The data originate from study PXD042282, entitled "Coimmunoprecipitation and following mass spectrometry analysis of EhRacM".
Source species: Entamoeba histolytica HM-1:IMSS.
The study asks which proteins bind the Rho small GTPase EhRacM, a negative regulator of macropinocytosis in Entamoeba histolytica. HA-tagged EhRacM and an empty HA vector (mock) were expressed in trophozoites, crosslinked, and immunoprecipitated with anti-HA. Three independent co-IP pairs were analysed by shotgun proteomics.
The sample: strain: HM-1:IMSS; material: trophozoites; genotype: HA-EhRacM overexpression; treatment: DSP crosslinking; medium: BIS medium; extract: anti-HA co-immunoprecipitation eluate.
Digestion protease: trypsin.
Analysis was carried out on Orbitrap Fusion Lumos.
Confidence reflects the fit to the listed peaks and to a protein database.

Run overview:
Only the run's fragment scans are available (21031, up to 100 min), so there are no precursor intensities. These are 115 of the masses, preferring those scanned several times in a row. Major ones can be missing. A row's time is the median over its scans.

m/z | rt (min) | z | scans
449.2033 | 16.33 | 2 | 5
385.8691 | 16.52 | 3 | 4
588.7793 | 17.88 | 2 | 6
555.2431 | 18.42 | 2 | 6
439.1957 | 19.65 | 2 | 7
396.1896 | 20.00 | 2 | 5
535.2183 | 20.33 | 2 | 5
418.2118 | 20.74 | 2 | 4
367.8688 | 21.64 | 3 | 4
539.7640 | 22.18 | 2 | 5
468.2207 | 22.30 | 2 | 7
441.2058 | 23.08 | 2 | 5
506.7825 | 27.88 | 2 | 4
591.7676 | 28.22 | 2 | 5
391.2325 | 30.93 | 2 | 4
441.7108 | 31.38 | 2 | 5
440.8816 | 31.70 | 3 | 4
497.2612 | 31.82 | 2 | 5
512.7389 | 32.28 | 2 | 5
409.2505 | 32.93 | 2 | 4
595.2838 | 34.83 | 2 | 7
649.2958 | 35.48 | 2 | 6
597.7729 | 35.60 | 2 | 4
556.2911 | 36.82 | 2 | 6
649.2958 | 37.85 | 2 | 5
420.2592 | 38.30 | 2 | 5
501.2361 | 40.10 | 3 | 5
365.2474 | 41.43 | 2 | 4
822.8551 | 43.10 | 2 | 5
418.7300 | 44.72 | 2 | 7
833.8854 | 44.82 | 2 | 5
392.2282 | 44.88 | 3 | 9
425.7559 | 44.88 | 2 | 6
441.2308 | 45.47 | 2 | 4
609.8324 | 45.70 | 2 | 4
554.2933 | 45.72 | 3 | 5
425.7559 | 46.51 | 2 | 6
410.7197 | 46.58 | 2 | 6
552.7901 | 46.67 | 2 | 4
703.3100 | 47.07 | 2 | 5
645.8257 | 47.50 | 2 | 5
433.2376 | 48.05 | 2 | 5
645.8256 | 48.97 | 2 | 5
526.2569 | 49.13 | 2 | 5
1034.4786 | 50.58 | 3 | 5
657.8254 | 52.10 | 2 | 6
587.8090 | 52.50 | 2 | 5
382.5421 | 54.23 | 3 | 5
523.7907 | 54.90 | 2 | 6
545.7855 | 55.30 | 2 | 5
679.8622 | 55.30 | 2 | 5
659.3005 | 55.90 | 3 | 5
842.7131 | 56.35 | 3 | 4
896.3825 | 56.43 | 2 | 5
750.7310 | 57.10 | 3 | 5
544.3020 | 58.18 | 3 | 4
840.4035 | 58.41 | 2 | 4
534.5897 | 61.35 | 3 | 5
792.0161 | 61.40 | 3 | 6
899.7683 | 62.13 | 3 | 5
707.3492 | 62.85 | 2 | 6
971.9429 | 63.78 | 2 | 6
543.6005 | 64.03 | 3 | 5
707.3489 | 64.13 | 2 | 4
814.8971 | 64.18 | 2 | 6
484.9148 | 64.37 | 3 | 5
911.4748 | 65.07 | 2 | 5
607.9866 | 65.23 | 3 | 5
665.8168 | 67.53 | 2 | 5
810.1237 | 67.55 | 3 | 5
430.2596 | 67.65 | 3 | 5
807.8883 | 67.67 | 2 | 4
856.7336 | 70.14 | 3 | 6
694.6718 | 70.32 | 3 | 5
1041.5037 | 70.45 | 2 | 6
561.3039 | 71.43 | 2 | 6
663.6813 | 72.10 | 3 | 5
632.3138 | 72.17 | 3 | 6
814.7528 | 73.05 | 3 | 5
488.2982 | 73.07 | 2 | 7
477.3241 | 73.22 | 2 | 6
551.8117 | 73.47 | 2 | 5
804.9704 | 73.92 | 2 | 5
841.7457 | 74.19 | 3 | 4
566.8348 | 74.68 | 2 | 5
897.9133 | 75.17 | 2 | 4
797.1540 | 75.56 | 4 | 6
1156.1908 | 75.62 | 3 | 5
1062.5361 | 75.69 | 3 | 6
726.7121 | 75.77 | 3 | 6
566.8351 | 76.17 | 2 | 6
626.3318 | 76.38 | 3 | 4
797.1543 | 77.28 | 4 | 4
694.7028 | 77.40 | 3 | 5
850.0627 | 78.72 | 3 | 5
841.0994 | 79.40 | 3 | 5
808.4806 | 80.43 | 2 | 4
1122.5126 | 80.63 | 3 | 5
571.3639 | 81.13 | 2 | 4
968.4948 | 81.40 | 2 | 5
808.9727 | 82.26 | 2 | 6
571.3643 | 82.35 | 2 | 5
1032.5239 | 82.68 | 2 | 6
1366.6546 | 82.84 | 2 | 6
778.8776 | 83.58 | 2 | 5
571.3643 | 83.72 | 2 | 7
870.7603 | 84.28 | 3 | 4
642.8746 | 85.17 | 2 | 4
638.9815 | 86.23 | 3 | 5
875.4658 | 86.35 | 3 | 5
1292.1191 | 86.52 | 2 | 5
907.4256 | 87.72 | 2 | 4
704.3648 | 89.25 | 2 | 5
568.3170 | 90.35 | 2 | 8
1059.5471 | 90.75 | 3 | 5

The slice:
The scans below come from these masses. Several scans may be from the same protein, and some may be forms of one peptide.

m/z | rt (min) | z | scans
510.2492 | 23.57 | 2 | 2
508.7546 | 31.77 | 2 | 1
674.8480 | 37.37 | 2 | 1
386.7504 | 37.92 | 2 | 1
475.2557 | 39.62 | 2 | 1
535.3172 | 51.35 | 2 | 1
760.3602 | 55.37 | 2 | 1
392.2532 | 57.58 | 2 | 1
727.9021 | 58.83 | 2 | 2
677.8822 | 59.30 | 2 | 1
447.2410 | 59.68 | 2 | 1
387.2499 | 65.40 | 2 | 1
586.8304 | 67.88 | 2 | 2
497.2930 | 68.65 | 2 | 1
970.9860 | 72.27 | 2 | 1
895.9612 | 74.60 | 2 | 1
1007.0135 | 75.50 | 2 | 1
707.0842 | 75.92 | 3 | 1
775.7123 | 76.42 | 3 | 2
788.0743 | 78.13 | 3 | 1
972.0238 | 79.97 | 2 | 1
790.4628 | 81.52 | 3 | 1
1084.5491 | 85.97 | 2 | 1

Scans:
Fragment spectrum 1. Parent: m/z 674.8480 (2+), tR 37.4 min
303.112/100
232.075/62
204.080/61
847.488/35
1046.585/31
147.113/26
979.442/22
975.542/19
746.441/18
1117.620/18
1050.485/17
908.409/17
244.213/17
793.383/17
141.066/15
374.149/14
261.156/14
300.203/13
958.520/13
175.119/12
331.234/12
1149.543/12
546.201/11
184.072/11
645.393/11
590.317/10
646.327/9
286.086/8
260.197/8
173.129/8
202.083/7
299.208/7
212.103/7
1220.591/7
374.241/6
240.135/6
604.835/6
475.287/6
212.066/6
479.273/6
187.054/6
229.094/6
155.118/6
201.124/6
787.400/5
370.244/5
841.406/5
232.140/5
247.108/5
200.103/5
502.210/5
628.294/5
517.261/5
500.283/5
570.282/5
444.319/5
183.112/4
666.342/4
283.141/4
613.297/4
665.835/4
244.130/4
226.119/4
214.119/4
Candidate sequences:
1. C[+57.0215]AAAQTTSNIAIK (near certain, 99%)
Peak identities: 147.113 y1, 184.072 internal SN-18, 200.103 internal AQ, 202.083 internal SN, 204.080 a2, 214.119 internal AAA, 232.075 b2, 260.197 y2, 303.112 b3, 331.234 y3, 374.149 b4, 444.319 y4, 479.273 y9-18^2+, 502.210 b5, 645.393 y6, 666.342 prec-17^2+, 746.441 y7, 847.488 y8, 958.520 y9-17, 975.542 y9, 1046.585 y10, 1117.620 y11

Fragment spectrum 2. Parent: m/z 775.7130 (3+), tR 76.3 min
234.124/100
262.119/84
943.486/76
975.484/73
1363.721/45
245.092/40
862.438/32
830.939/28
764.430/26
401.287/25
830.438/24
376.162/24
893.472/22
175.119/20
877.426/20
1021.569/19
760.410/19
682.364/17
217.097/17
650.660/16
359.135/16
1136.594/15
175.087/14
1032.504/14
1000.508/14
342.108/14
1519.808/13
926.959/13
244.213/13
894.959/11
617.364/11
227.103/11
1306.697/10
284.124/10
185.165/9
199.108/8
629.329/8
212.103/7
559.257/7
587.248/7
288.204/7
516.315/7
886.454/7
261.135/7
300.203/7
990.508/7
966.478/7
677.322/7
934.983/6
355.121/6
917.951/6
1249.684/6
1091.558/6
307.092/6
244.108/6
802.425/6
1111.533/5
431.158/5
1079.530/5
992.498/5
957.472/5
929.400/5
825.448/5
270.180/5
Candidate sequences:
1. NFNPEGM[+15.9949]GVGGLDKEFTDILR (near certain, 99%)
Peak identities: 175.119 y1, 199.108 internal PE-28, 212.103 internal NP, 227.103 internal PE, 234.124 a2, 244.108 b2-18, 245.092 b2-17, 262.119 b2, 284.124 internal PEG, 288.204 y2, 359.135 b3-17, 376.162 b3, 401.287 y3, 431.158 internal PEGM[+15.9949], 516.315 y4, 587.248 internal PEGM[+15.9949]GV, 617.364 y5, 650.660 y18^3+, 682.364 y12^2+, 760.410 y14^2+, 764.430 y6, 830.438 y16-64^2+, 830.939 y16-64^2+ isotope, 862.438 y16^2+, 893.472 y7, 894.959 y17-64^2+, 917.951 y17-18^2+, 926.959 y17^2+, 943.486 y18-64^2+, 966.478 y18-18^2+, 975.484 y18^2+, 1000.508 y19-64^2+, 1021.569 y8, 1032.504 y19^2+, 1136.594 y9, 1249.684 y10, 1306.697 y11, 1363.721 y12, 1519.808 y14

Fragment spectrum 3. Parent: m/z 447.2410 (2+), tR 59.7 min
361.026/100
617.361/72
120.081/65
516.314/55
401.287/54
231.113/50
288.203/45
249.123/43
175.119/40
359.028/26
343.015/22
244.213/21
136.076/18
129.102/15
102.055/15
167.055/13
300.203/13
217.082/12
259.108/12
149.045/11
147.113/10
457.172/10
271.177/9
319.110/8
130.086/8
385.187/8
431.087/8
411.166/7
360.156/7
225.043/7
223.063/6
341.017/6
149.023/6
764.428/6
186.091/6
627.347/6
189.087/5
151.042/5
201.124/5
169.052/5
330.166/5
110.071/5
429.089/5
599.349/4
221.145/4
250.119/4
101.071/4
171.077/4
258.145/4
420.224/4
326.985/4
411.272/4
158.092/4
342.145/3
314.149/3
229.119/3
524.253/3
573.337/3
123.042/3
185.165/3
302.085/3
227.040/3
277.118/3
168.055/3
Relative to scan 2, the neutral mass is about 1431.65 Da lighter. Recurring here: that scan's y1, y2, y3, y4, y5 and y6.
Candidate sequences:
1. EFTDILR (near certain, 99%)
Peak identities: 102.055 a1, 120.081 Imm-F, 158.092 y1-17, 175.119 y1, 189.087 internal TD-28, 201.124 internal DI-28, 217.082 internal TD, 229.119 internal DI, 249.123 a2, 259.108 b2-18, 271.177 y2-17, 277.118 b2, 288.203 y2, 330.166 internal TDI, 360.156 b3-18, 401.287 y3, 516.314 y4, 599.349 y5-18, 617.361 y5, 764.428 y6

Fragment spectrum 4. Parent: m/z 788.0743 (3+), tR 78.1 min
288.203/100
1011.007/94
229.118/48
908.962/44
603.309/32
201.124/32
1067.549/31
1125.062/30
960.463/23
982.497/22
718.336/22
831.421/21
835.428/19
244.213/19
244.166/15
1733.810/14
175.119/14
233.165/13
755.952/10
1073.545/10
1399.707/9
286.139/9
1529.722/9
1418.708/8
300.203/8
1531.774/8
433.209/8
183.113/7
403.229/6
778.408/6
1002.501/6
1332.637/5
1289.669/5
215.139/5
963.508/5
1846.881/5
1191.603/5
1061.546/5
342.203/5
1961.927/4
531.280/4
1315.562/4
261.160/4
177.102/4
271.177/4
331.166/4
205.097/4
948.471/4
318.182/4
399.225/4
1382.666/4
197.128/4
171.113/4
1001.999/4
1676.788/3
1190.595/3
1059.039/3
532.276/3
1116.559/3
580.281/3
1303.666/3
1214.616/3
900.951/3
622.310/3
Candidate sequences:
1. IDIGFFNRPTQIEIDAEDIR (near certain, 99%)
Peak identities: 171.113 internal IG, 175.119 y1, 177.102 internal GF-28, 201.124 a2, 205.097 internal GF, 229.118 b2, 271.177 y2-17, 286.139 internal DIG, 288.203 y2, 318.182 internal IGF, 342.203 b3, 399.225 b4, 403.229 y3, 433.209 internal DIGF, 532.276 y4, 603.309 y5, 718.336 y6, 778.408 y13^2+, 831.421 y7, 835.428 y14^2+, 908.962 y15^2+, 960.463 y8, 963.508 b8, 982.497 y16^2+, 1001.999 y17-18^2+, 1002.501 y17-17^2+, 1011.007 y17^2+, 1059.039 y18-17^2+, 1067.549 y18^2+, 1073.545 y9, 1116.559 y19-17^2+, 1125.062 y19^2+, 1289.669 b11, 1399.707 y12

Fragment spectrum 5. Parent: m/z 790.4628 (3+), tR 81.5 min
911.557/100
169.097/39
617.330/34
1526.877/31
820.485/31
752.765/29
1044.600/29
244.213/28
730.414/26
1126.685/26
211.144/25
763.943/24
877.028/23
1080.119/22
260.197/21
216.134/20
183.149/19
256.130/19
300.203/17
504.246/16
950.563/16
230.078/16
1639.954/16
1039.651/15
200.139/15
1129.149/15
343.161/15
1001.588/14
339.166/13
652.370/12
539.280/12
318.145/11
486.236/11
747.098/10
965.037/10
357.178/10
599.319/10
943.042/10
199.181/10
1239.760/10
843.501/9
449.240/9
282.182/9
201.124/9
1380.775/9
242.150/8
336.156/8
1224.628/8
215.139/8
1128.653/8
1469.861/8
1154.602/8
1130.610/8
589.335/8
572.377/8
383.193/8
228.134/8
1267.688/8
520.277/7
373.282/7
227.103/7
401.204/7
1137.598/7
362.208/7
Candidate sequences:
1. IPASTFIIGTELSKPELAQIIK (near certain, 99%)
Peak identities: 169.097 internal PA, 183.149 a2, 201.124 internal LS, 211.144 b2, 216.134 internal SK, 227.103 internal PE, 242.150 internal QI, 256.130 internal PAS, 260.197 y2, 282.182 b3, 318.145 internal STF-18, 336.156 internal STF, 357.178 internal PAST, 362.208 internal TFI, 373.282 y3, 401.204 internal IGTE, 449.240 internal STFI, 504.246 internal PASTF, 539.280 internal PELAQ, 572.377 y5, 589.335 a6, 599.319 b6-18, 617.330 b6, 652.370 internal PELAQI, 730.414 b7, 752.765 y21^3+, 763.943 y14^2+, 820.485 y15^2+, 843.501 b8, 877.028 y16^2+, 911.557 y8, 950.563 y17^2+, 1039.651 y9, 1044.600 y19^2+, 1080.119 y20^2+, 1126.685 y10, 1128.653 y21^2+, 1129.149 y21^2+ isotope, 1130.610 b11, 1239.760 y11, 1469.861 y13, 1526.877 y14, 1639.954 y15

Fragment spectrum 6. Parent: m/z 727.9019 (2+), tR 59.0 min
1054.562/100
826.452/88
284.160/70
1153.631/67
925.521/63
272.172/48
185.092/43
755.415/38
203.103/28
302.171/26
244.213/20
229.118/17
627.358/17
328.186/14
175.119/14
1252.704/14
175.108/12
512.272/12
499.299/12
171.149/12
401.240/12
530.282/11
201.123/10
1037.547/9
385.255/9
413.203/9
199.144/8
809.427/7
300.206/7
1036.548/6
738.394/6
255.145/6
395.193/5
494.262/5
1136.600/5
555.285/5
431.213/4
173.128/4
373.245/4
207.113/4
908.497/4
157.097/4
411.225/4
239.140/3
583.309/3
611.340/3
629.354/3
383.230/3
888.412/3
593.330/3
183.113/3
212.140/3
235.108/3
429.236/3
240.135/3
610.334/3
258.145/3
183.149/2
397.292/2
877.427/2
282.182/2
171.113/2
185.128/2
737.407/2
Candidate sequences:
1. TTVVEVAQQNLPR (near certain, 99%)
Peak identities: 171.113 internal VA, 171.149 internal VV-28, 173.128 internal TV-28, 175.108 a2, 175.119 y1, 183.113 internal TV-18, 185.092 b2-18, 199.144 internal VV, 201.123 internal TV, 203.103 b2, 229.118 internal VE, 255.145 y2-17, 272.172 y2, 284.160 b3-18, 302.171 b3, 328.186 internal VVE, 373.245 a4, 383.230 b4-18, 385.255 y3, 401.240 b4, 429.236 internal TVVE, 499.299 y4, 512.272 b5-18, 530.282 b5, 610.334 y5-17, 611.340 b6-18, 627.358 y5, 629.354 b6, 738.394 y6-17, 755.415 y6, 809.427 y7-17, 826.452 y7, 908.497 y8-17, 925.521 y8, 1036.548 y9-18, 1037.547 y9-17, 1054.562 y9, 1136.600 y10-17, 1153.631 y10, 1252.704 y11

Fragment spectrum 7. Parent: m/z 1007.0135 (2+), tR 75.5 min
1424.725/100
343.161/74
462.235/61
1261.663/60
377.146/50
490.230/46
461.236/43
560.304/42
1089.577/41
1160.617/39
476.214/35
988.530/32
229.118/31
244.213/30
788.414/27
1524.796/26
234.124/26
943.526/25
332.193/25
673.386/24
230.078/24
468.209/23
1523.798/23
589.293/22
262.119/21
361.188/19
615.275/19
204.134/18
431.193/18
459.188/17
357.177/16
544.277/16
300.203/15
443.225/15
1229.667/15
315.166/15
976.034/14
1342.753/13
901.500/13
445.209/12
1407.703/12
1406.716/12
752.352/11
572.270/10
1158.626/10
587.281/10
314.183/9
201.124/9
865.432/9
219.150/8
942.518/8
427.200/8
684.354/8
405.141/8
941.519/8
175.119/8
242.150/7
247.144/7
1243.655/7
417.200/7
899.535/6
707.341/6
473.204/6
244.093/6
Candidate sequences:
1. IDNFVYTATSLDIVEQGK (near certain, 99%)
Peak identities: 201.124 a2, 204.134 y2, 219.150 internal FV-28, 229.118 b2, 230.078 internal DN, 234.124 internal NF-28, 247.144 internal FV, 262.119 internal NF, 314.183 y3-18, 315.166 a3, 332.193 y3, 343.161 b3, 357.177 internal VEQ, 361.188 internal NFV, 377.146 internal DNF, 417.200 internal TSLD, 443.225 y4-18, 461.236 y4, 462.235 a4, 473.204 b4-17, 476.214 internal DNFV, 490.230 b4, 560.304 y5, 572.270 b5-17, 589.293 b5, 673.386 y6, 788.414 y7, 901.500 y8, 988.530 y9, 1089.577 y10, 1160.617 y11, 1243.655 y12-18, 1261.663 y12, 1406.716 y13-18, 1407.703 y13-17, 1424.725 y13, 1523.798 y14, 1524.796 y14 isotope

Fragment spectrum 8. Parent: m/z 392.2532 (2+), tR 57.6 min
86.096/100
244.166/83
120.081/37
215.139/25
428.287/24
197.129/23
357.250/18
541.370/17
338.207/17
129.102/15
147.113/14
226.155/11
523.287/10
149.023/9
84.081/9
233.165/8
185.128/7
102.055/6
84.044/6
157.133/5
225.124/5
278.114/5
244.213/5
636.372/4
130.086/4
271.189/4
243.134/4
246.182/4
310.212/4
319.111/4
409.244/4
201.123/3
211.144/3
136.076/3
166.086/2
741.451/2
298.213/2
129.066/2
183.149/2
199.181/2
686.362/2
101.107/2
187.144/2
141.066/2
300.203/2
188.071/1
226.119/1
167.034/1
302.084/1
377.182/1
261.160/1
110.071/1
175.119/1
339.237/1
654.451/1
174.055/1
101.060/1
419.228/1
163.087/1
Candidate sequences:
1. ELLALPK (near certain, 99%)
Peak identities: 84.044 Imm-E-18, 84.081 Imm-K-17, 86.096 Imm-L/I, 101.107 Imm-K, 102.055 a1, 129.102 y1-18, 130.086 y1-17, 147.113 y1, 157.133 internal LA-28, 183.149 internal LP-28, 185.128 internal LA, 211.144 internal LP, 215.139 a2, 225.124 b2-18, 226.155 y2-18, 243.134 b2, 244.166 y2, 271.189 y5^2+, 298.213 internal LLA, 338.207 b3-18, 339.237 y3-18, 357.250 y3, 409.244 b4-18, 428.287 y4, 541.370 y5, 654.451 y6

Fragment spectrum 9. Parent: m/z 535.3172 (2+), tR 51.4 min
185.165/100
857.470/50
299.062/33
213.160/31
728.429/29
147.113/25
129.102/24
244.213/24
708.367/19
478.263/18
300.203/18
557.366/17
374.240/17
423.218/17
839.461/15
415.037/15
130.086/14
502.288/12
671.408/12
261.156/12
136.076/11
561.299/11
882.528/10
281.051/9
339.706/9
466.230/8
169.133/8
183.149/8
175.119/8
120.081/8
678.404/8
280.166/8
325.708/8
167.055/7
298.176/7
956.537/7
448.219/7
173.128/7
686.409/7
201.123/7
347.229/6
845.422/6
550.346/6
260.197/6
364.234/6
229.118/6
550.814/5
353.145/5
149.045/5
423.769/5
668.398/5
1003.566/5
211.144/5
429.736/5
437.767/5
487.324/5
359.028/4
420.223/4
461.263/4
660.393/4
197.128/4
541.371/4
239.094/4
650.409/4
Candidate sequences:
1. LVEGPSILNK (near certain, 99%)
Peak identities: 129.102 y1-18, 130.086 y1-17, 147.113 y1, 173.128 internal SI-28, 185.165 a2, 201.123 internal SI, 213.160 b2, 229.118 internal VE, 261.156 y2, 280.166 internal PSI-18, 298.176 internal PSI, 374.240 y3, 478.263 b5-18, 487.324 y4, 671.408 y6, 728.429 y7, 839.461 y8-18, 857.470 y8, 956.537 y9
Probable co-eluting peptide: LLHFAVTDR, charge 2, m/z 536.30; its peaks: 175.119 y1, 364.234 b3, 561.299 y5, 708.367 y6, 845.422 y7

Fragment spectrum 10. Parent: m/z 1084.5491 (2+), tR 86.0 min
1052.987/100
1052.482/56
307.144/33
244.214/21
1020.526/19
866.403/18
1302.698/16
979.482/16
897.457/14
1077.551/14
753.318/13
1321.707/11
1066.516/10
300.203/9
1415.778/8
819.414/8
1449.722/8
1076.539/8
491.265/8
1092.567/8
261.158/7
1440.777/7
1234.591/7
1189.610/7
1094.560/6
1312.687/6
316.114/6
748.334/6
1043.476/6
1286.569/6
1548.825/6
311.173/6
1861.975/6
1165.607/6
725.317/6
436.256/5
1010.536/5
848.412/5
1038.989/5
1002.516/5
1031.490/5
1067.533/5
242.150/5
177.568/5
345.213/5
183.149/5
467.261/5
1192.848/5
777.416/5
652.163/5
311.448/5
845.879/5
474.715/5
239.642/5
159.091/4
Candidate sequences:
1. GDDSQLHIIILDELDAIC[+57.0215]K (very likely, 90%)
Peak identities: 307.144 y2, 491.265 y4, 725.317 a7, 753.318 b7, 848.412 y7, 866.403 b8, 979.482 b9, 1076.539 y9, 1092.567 b10, 1189.610 y10, 1302.698 y11, 1415.778 y12, 1449.722 b13, 1861.975 b17

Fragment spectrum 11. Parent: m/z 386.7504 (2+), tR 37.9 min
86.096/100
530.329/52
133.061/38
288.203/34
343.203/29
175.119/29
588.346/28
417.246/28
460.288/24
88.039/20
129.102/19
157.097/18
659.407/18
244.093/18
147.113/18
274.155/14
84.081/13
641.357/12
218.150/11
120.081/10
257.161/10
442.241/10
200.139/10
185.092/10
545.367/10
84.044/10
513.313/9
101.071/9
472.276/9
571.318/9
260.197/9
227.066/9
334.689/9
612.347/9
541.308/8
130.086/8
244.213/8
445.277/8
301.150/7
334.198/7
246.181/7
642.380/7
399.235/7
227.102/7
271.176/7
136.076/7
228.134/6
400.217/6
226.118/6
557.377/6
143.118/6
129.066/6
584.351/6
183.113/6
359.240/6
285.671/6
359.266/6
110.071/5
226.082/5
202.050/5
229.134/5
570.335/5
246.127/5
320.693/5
Candidate sequences:
1. INSVVLK (very likely, 95%)
Peak identities: 84.081 Imm-K-17, 86.096 Imm-L/I, 129.102 y1-18, 130.086 y1-17, 147.113 y1, 200.139 a2, 228.134 b2, 260.197 y2, 301.150 internal NSV, 359.266 y3, 400.217 internal NSVV, 545.367 y5, 642.380 y6-17, 659.407 y6
Probable co-eluting peptide: IRDGVAVNIAK, charge 3, m/z 385.90; its peaks: 218.150 y2, 442.241 b4, 445.277 y4, 541.308 b5, 612.347 b6

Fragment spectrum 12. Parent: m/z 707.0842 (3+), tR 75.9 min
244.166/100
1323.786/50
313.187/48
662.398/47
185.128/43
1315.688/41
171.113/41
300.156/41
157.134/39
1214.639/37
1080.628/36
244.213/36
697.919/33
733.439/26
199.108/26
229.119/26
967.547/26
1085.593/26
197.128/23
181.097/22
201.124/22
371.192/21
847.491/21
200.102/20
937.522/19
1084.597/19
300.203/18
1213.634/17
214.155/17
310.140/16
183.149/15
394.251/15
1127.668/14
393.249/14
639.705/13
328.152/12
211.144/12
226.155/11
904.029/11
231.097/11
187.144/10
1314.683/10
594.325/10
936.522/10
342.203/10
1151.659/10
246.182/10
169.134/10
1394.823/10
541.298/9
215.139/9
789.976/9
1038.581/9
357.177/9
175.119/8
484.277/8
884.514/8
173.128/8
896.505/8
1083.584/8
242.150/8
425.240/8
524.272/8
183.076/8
Candidate sequences:
1. LAQIDLAAPVSEKELLALPK (very likely, 90%)
Peak identities: 157.134 a2, 185.128 b2, 226.155 y2-18, 244.166 y2, 300.156 internal DLA, 313.187 b3, 342.203 internal IDL, 357.177 internal QID, 371.192 internal DLAA, 524.272 b5-17, 541.298 b5, 662.398 y12^2+, 697.919 y13^2+, 733.439 y14^2+, 789.976 y15^2+, 847.491 y16^2+, 904.029 y17^2+, 1127.668 y10, 1323.786 y12, 1394.823 y13

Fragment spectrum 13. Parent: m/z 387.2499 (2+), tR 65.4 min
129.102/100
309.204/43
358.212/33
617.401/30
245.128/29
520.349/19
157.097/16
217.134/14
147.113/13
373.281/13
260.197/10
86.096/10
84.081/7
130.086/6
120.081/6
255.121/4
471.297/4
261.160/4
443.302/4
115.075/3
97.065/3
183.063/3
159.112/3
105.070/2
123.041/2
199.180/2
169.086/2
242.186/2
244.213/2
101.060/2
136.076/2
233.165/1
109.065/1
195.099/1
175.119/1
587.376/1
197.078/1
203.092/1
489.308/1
Candidate sequences:
1. GVPFLLK (near certain, 98%)
Peak identities: 84.081 Imm-K-17, 86.096 Imm-L/I, 120.081 Imm-F, 129.102 a2, 130.086 y1-17, 147.113 y1, 157.097 b2, 217.134 internal PF-28, 233.165 internal FL-28, 242.186 y2-18, 245.128 internal PF, 260.197 y2, 261.160 internal FL, 309.204 y5^2+, 358.212 internal PFL, 373.281 y3, 471.297 internal PFLL, 520.349 y4, 617.401 y5

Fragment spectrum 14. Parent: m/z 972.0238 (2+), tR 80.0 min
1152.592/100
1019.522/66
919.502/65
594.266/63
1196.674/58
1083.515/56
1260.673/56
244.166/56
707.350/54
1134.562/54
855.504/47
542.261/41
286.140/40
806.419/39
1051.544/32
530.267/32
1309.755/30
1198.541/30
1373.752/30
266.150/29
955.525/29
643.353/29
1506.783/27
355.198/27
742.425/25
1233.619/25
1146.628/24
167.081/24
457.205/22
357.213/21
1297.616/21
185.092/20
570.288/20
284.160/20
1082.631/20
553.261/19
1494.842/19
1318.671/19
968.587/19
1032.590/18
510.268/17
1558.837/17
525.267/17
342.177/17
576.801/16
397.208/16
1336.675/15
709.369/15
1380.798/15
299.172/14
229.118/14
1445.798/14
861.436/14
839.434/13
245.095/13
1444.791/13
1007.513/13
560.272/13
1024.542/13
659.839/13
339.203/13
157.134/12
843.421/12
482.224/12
Candidate sequences:
1. IDGVNALNNILVIGM[+15.9949]TNR (near certain, 99%)
Peak identities: 229.118 b2, 286.140 b3, 299.172 internal NAL, 342.177 internal LNN, 482.224 b5-17, 530.267 y5-64, 553.261 b6-17, 570.288 b6, 594.266 y5, 643.353 y6-64, 707.350 y6, 742.425 y7-64, 806.419 y7, 855.504 y8-64, 919.502 y8, 968.587 y9-64, 1007.513 b10-17, 1024.542 b10, 1032.590 y9, 1082.631 y10-64, 1146.628 y10, 1196.674 y11-64, 1260.673 y11, 1309.755 y12-64, 1373.752 y12, 1380.798 y13-64, 1444.791 y13, 1445.798 y13 isotope, 1494.842 y14-64, 1558.837 y14
Probable co-eluting peptide: KYPLADYSLTPSVAIVDPM[+15.9949]FTM[+15.9949]SLPK, charge 3, m/z 972.83; its peaks: 244.166 y2, 839.434 y7, 1051.544 b9, 1083.515 y9, 1152.592 b10, 1198.541 y10, 1297.616 y11, 1336.675 b12, 1506.783 b14

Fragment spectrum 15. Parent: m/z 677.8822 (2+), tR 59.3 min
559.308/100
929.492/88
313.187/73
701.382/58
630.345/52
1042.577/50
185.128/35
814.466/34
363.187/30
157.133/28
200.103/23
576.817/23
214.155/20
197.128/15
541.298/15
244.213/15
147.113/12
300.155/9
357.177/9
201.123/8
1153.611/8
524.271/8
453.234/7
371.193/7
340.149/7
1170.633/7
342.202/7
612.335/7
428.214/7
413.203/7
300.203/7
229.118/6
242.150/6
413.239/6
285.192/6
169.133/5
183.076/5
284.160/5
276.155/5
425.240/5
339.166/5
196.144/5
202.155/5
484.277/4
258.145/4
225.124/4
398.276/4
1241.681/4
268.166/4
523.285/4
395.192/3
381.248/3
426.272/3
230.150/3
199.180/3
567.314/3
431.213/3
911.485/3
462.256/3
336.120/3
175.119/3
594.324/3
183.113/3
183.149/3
Compared with scan 12, the neutral mass is about 764.48 Da lighter. The peaks in common include that scan's b2, b3 and b5. Moved by the same mass: that scan's y10 to 363.187 (y3 here), y12 to 559.308 (y5 here), y13 to 630.345 (y6 here).
Candidate sequences:
1. LAQIDLAAPVSEK (near certain, 99%)
Peak identities: 147.113 y1, 157.133 a2, 169.133 internal PV-28, 185.128 b2, 197.128 internal PV, 200.103 internal AQ, 201.123 internal ID-28, 214.155 internal QI-28, 229.118 internal ID, 242.150 internal QI, 258.145 y2-18, 268.166 internal APV, 276.155 y2, 284.160 internal PVS, 285.192 a3, 300.155 internal DLA, 313.187 b3, 342.202 internal IDL, 357.177 internal QID, 363.187 y3, 371.193 internal DLAA, 398.276 a4, 413.203 internal PVSE, 413.239 internal IDLA, 426.272 b4, 428.214 internal AQID, 462.256 y4, 523.285 b5-18, 524.271 b5-17, 541.298 b5, 559.308 y5, 576.817 y11-18^2+, 612.335 y6-18, 630.345 y6, 701.382 y7, 814.466 y8, 911.485 y9-18, 929.492 y9, 1042.577 y10, 1153.611 y11-17, 1170.633 y11, 1241.681 y12

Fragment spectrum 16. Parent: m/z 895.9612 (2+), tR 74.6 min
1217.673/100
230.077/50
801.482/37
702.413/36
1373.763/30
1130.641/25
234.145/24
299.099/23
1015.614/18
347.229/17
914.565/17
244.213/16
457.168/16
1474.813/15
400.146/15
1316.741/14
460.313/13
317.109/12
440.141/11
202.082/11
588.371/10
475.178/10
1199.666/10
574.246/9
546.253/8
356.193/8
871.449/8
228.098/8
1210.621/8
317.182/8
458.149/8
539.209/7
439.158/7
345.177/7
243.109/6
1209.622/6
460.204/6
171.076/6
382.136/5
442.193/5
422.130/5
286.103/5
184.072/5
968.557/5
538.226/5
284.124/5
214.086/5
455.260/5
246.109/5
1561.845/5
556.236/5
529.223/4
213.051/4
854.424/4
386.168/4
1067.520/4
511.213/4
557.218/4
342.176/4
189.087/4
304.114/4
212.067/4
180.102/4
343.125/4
Candidate sequences:
1. NDSTGVSDTIVNQLLSK (near certain, 99%)
Peak identities: 171.076 internal ST-18, 189.087 internal ST, 202.082 a2, 212.067 b2-18, 213.051 b2-17, 228.098 internal STG-18, 230.077 b2, 234.145 y2, 243.109 internal NQ, 246.109 internal STG, 286.103 internal DST-18, 299.099 b3-18, 304.114 internal DST, 317.109 b3, 342.176 internal VNQ, 345.177 internal STGV, 347.229 y3, 356.193 internal NQL, 400.146 b4-18, 455.260 internal IVNQ, 457.168 b5-18, 458.149 b5-17, 460.313 y4, 475.178 b5, 546.253 a6, 556.236 b6-18, 557.218 b6-17, 574.246 b6, 588.371 y5, 702.413 y6, 801.482 y7, 914.565 y8, 1015.614 y9, 1130.641 y10, 1199.666 y11-18, 1217.673 y11, 1316.741 y12, 1373.763 y13, 1474.813 y14, 1561.845 y15

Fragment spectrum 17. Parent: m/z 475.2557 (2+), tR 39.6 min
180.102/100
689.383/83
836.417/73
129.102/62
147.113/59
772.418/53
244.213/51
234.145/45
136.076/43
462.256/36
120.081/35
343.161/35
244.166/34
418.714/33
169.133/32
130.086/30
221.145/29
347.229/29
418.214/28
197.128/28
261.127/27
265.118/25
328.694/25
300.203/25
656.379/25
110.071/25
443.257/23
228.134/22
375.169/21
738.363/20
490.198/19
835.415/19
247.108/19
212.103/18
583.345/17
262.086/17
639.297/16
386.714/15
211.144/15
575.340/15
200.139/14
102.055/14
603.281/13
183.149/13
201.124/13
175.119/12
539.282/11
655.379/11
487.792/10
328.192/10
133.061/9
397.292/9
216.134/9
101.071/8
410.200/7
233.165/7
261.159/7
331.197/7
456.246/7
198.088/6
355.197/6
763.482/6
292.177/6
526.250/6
Candidate sequences:
1. IM[+15.9949]NIDISK (near certain, 99%)
Peak identities: 129.102 y1-18, 130.086 y1-17, 147.113 y1, 197.128 b2-64, 216.134 y2-18, 234.145 y2, 261.127 b2, 343.161 internal NID, 347.229 y3, 375.169 b3, 386.714 y7-64^2+, 410.200 y7-17^2+, 418.714 y7^2+, 443.257 prec-64^2+, 456.246 internal NIDI, 462.256 y4, 490.198 internal M[+15.9949]NID, 539.282 b5-64, 575.340 y5, 603.281 b5, 689.383 y6, 772.418 y7-64, 836.417 y7

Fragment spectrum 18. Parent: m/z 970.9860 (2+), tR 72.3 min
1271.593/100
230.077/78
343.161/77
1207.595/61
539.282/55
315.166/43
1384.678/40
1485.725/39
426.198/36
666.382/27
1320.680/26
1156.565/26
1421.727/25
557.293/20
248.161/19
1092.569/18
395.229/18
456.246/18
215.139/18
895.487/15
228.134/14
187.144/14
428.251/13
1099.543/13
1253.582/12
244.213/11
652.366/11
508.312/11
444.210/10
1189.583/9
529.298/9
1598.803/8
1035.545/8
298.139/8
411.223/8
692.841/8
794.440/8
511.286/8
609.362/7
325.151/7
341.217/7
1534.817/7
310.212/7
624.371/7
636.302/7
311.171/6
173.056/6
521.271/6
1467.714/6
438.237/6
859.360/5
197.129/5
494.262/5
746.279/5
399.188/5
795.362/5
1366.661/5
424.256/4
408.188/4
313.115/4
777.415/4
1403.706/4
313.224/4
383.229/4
Candidate sequences:
1. DGGLLTIN[+0.9840]GGM[+15.9949]TQGTLFTK (near certain, 99%)
Peak identities: 173.056 b2, 187.144 internal LT-28, 197.129 internal LT-18, 215.139 internal LT, 228.134 internal GGL, 230.077 b3, 248.161 y2, 315.166 a4, 325.151 b4-18, 341.217 internal GGLL, 343.161 b4, 395.229 y3, 428.251 a5, 438.237 b5-18, 456.246 b5, 508.312 y4, 529.298 a6, 539.282 b6-18, 557.293 b6, 609.362 y5, 636.302 y12^2+, 652.366 b7-18, 666.382 y6, 692.841 y13^2+, 777.415 y7-17, 794.440 y7, 895.487 y8, 1035.545 y10-64, 1092.569 y11-64, 1099.543 y10, 1156.565 y11, 1207.595 y12-64, 1253.582 y12-18, 1271.593 y12, 1320.680 y13-64, 1366.661 y13-18, 1384.678 y13, 1421.727 y14-64, 1467.714 y14-18, 1485.725 y14, 1534.817 y15-64, 1598.803 y15

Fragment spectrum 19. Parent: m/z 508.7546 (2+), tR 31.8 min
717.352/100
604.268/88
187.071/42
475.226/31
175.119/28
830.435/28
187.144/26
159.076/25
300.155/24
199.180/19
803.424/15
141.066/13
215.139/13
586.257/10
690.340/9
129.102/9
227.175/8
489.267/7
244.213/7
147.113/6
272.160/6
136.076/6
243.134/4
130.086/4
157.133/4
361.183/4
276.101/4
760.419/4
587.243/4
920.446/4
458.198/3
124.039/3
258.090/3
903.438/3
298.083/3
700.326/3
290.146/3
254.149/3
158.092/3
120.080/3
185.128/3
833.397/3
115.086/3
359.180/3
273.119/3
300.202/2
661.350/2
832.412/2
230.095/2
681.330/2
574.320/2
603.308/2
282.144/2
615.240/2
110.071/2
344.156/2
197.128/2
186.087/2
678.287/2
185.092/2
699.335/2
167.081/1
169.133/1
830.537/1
Candidate sequences:
1. GEIIENADR (near certain, 99%)
Peak identities: 158.092 y1-17, 159.076 a2, 175.119 y1, 186.087 internal NA, 187.071 b2, 199.180 internal II-28, 215.139 internal EI-28, 227.175 internal II, 243.134 internal EI, 272.160 a3, 273.119 y2-17, 282.144 b3-18, 290.146 y2, 300.155 b3, 344.156 y3-17, 359.180 y6^2+, 361.183 y3, 458.198 y4-17, 475.226 y4, 586.257 y5-18, 587.243 y5-17, 604.268 y5, 699.335 y6-18, 700.326 y6-17, 717.352 y6, 830.435 y7

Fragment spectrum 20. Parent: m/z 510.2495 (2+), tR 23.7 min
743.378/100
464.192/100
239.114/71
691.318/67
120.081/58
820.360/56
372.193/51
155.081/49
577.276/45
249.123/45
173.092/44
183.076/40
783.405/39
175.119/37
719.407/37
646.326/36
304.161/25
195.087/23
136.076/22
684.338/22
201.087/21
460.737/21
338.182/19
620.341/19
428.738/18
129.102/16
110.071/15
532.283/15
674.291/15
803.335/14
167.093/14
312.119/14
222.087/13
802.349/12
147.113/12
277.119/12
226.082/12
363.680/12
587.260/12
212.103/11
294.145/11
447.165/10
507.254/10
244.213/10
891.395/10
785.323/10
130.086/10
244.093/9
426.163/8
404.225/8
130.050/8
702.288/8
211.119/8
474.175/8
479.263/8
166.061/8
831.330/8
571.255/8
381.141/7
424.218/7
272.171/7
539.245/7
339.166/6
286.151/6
Candidate sequences:
1. FEPNQTQR (near certain, 99%)
Peak identities: 120.081 Imm-F, 175.119 y1, 249.123 a2, 277.119 b2, 286.151 y2-17, 363.680 y6-17^2+, 372.193 y6^2+, 404.225 y3, 532.283 y4, 646.326 y5, 743.378 y6

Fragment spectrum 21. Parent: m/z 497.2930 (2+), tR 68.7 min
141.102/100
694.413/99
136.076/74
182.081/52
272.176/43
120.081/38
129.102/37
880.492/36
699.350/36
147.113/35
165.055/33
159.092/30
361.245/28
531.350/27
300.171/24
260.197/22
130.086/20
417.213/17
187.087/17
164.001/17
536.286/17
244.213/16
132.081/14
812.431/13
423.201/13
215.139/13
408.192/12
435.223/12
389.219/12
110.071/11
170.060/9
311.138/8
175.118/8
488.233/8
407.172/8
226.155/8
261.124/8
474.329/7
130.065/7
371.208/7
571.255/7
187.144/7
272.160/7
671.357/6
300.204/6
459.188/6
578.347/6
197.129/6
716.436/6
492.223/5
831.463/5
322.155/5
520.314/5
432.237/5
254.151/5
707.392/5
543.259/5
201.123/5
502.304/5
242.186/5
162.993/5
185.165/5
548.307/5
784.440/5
Candidate sequences:
1. IWYGITLK (near certain, 99%)
Peak identities: 129.102 y1-18, 130.086 y1-17, 136.076 Imm-Y, 147.113 y1, 159.092 Imm-W, 187.144 internal IT-28, 197.129 internal IT-18, 215.139 internal IT, 242.186 y2-18, 254.151 internal GIT-18, 260.197 y2, 272.160 internal GIT, 272.176 a2, 300.171 b2, 361.245 y3, 407.172 internal WYG, 432.237 y7-17^2+, 435.223 internal YGIT, 474.329 y4, 531.350 y5, 694.413 y6, 880.492 y7

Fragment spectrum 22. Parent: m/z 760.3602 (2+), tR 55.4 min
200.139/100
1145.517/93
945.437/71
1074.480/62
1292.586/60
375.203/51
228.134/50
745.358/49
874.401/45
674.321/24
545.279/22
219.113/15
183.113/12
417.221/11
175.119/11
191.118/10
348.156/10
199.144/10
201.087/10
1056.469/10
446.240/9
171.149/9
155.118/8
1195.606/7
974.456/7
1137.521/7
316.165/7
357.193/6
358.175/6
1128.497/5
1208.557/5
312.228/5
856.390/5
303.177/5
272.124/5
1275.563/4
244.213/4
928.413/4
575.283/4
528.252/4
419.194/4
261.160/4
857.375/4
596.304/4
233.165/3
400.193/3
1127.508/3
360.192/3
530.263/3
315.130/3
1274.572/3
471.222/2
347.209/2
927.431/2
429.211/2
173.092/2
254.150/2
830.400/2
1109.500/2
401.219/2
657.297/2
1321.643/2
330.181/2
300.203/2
Candidate sequences:
1. NLFAEAEAEQNQR (near certain, 99%)
Peak identities: 173.092 internal AE-28, 175.119 y1, 191.118 internal FA-28, 200.139 a2, 201.087 internal AE, 219.113 internal FA, 228.134 b2, 233.165 internal LF-28, 261.160 internal LF, 272.124 internal AEA, 303.177 y2, 347.209 a3, 348.156 internal FAE, 357.193 b3-18, 358.175 b3-17, 375.203 b3, 400.193 y3-17, 417.221 y3, 419.194 internal FAEA, 429.211 b4-17, 446.240 b4, 528.252 y4-17, 545.279 y4, 575.283 b5, 657.297 y5-17, 674.321 y5, 745.358 y6, 856.390 y7-18, 857.375 y7-17, 874.401 y7, 927.431 y8-18, 928.413 y8-17, 945.437 y8, 1056.469 y9-18, 1074.480 y9, 1127.508 y10-18, 1128.497 y10-17, 1145.517 y10, 1274.572 y11-18, 1275.563 y11-17, 1292.586 y11
Probable co-eluting peptide: VVIAYGSAYGYTQK, charge 2, m/z 760.39; its peaks: 199.144 b2, 312.228 b3, 596.304 y5, 830.400 y7, 974.456 y9, 1137.521 y10, 1208.557 y11, 1321.643 y12

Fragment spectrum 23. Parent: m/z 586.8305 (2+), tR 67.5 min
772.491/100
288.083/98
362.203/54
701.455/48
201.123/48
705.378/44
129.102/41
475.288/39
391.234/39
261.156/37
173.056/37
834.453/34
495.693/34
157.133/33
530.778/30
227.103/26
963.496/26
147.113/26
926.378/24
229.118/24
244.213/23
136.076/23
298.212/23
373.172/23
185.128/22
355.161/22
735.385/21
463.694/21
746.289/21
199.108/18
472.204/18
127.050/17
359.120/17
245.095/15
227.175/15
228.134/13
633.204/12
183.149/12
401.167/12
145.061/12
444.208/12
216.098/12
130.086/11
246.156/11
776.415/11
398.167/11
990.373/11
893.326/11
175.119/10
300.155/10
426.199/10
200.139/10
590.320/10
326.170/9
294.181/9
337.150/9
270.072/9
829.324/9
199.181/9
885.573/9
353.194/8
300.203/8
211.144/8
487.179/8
Candidate sequences:
1. GDDIAILLTNK (near certain, 99%)
Peak identities: 129.102 y1-18, 130.086 y1-17, 145.061 a2, 147.113 y1, 173.056 b2, 261.156 y2, 270.072 b3-18, 288.083 b3, 298.212 internal IAI, 300.155 internal DIA, 362.203 y3, 373.172 a4, 401.167 b4, 444.208 a5, 472.204 b5, 475.288 y4, 701.455 y6, 772.491 y7, 885.573 y8
Probable co-eluting peptide: LPEVAC[+57.0215]IPFK, charge 2, m/z 587.32; its peaks: 211.144 b2, 294.181 y2, 391.234 y3, 735.385 y6, 834.453 y7, 963.496 y8

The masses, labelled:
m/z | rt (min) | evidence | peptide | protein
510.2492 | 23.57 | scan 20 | FEPNQTQR | Vesicle-fusing ATPase (C4LYS4)
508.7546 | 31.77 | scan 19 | GEIIENADR | Vesicle-fusing ATPase (C4LYS4)
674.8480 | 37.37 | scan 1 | C[+57.0215]AAAQTTSNIAIK | AP-3 complex subunit delta (C4M1X4)
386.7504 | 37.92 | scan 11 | INSVVLK | AP-3 complex subunit delta (C4M1X4)
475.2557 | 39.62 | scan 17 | IM[+15.9949]NIDISK | Vesicle-fusing ATPase (C4LYS4)
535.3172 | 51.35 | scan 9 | LVEGPSILNK | Vesicle-fusing ATPase (C4LYS4)
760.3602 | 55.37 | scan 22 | NLFAEAEAEQNQR | Vesicle-fusing ATPase (C4LYS4)
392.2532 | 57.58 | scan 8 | ELLALPK | AP-3 complex subunit delta (C4M1X4)
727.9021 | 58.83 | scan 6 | TTVVEVAQQNLPR | AP-3 complex subunit delta (C4M1X4)
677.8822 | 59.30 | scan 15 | LAQIDLAAPVSEK | AP-3 complex subunit delta (C4M1X4)
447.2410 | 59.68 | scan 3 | EFTDILR | Vesicle-fusing ATPase (C4LYS4)
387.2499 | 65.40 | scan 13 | GVPFLLK | Vesicle-fusing ATPase (C4LYS4)
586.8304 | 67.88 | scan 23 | GDDIAILLTNK | AP-3 complex subunit delta (C4M1X4)
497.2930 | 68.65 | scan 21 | IWYGITLK | AP-3 complex subunit delta (C4M1X4)
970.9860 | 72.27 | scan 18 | DGGLLTIN[+0.9840]GGM[+15.9949]TQGTLFTK | Vesicle-fusing ATPase (C4LYS4)
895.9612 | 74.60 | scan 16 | NDSTGVSDTIVNQLLSK | Vesicle-fusing ATPase (C4LYS4)
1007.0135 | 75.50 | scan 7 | IDNFVYTATSLDIVEQGK | Vesicle-fusing ATPase (C4LYS4)
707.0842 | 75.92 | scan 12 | LAQIDLAAPVSEKELLALPK | AP-3 complex subunit delta (C4M1X4)
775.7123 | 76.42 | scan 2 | NFNPEGM[+15.9949]GVGGLDKEFTDILR | Vesicle-fusing ATPase (C4LYS4)
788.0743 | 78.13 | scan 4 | IDIGFFNRPTQIEIDAEDIR | Vesicle-fusing ATPase (C4LYS4)
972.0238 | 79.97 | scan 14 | IDGVNALNNILVIGM[+15.9949]TNR | Vesicle-fusing ATPase (C4LYS4)
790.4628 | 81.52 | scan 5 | IPASTFIIGTELSKPELAQIIK | AP-3 complex subunit delta (C4M1X4)
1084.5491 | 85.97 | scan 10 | GDDSQLHIIILDELDAIC[+57.0215]K | Vesicle-fusing ATPase (C4LYS4)

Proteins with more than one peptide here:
- Scans 1, 5, 6, 8, 11, 12, 15, 21 and 23: 9 peptides of AP-3 complex subunit delta (EHI_164810, C4M1X4). These scans cover residues 779-798, 804-816, 899-905, 910-944 and 982-1000 of its 1030 residues.
- Scans 2, 3, 4, 7, 9, 10, 13, 14, 16, 17, 18, 19, 20 and 22: 14 peptides of Vesicle-fusing ATPase (EHI_004640, C4LYS4). These scans cover residues 41-58, 82-89, 96-115, 139-145, 156-164, 171-178, 182-221, 273-282, 293-324 and 330-364 of its 736 residues.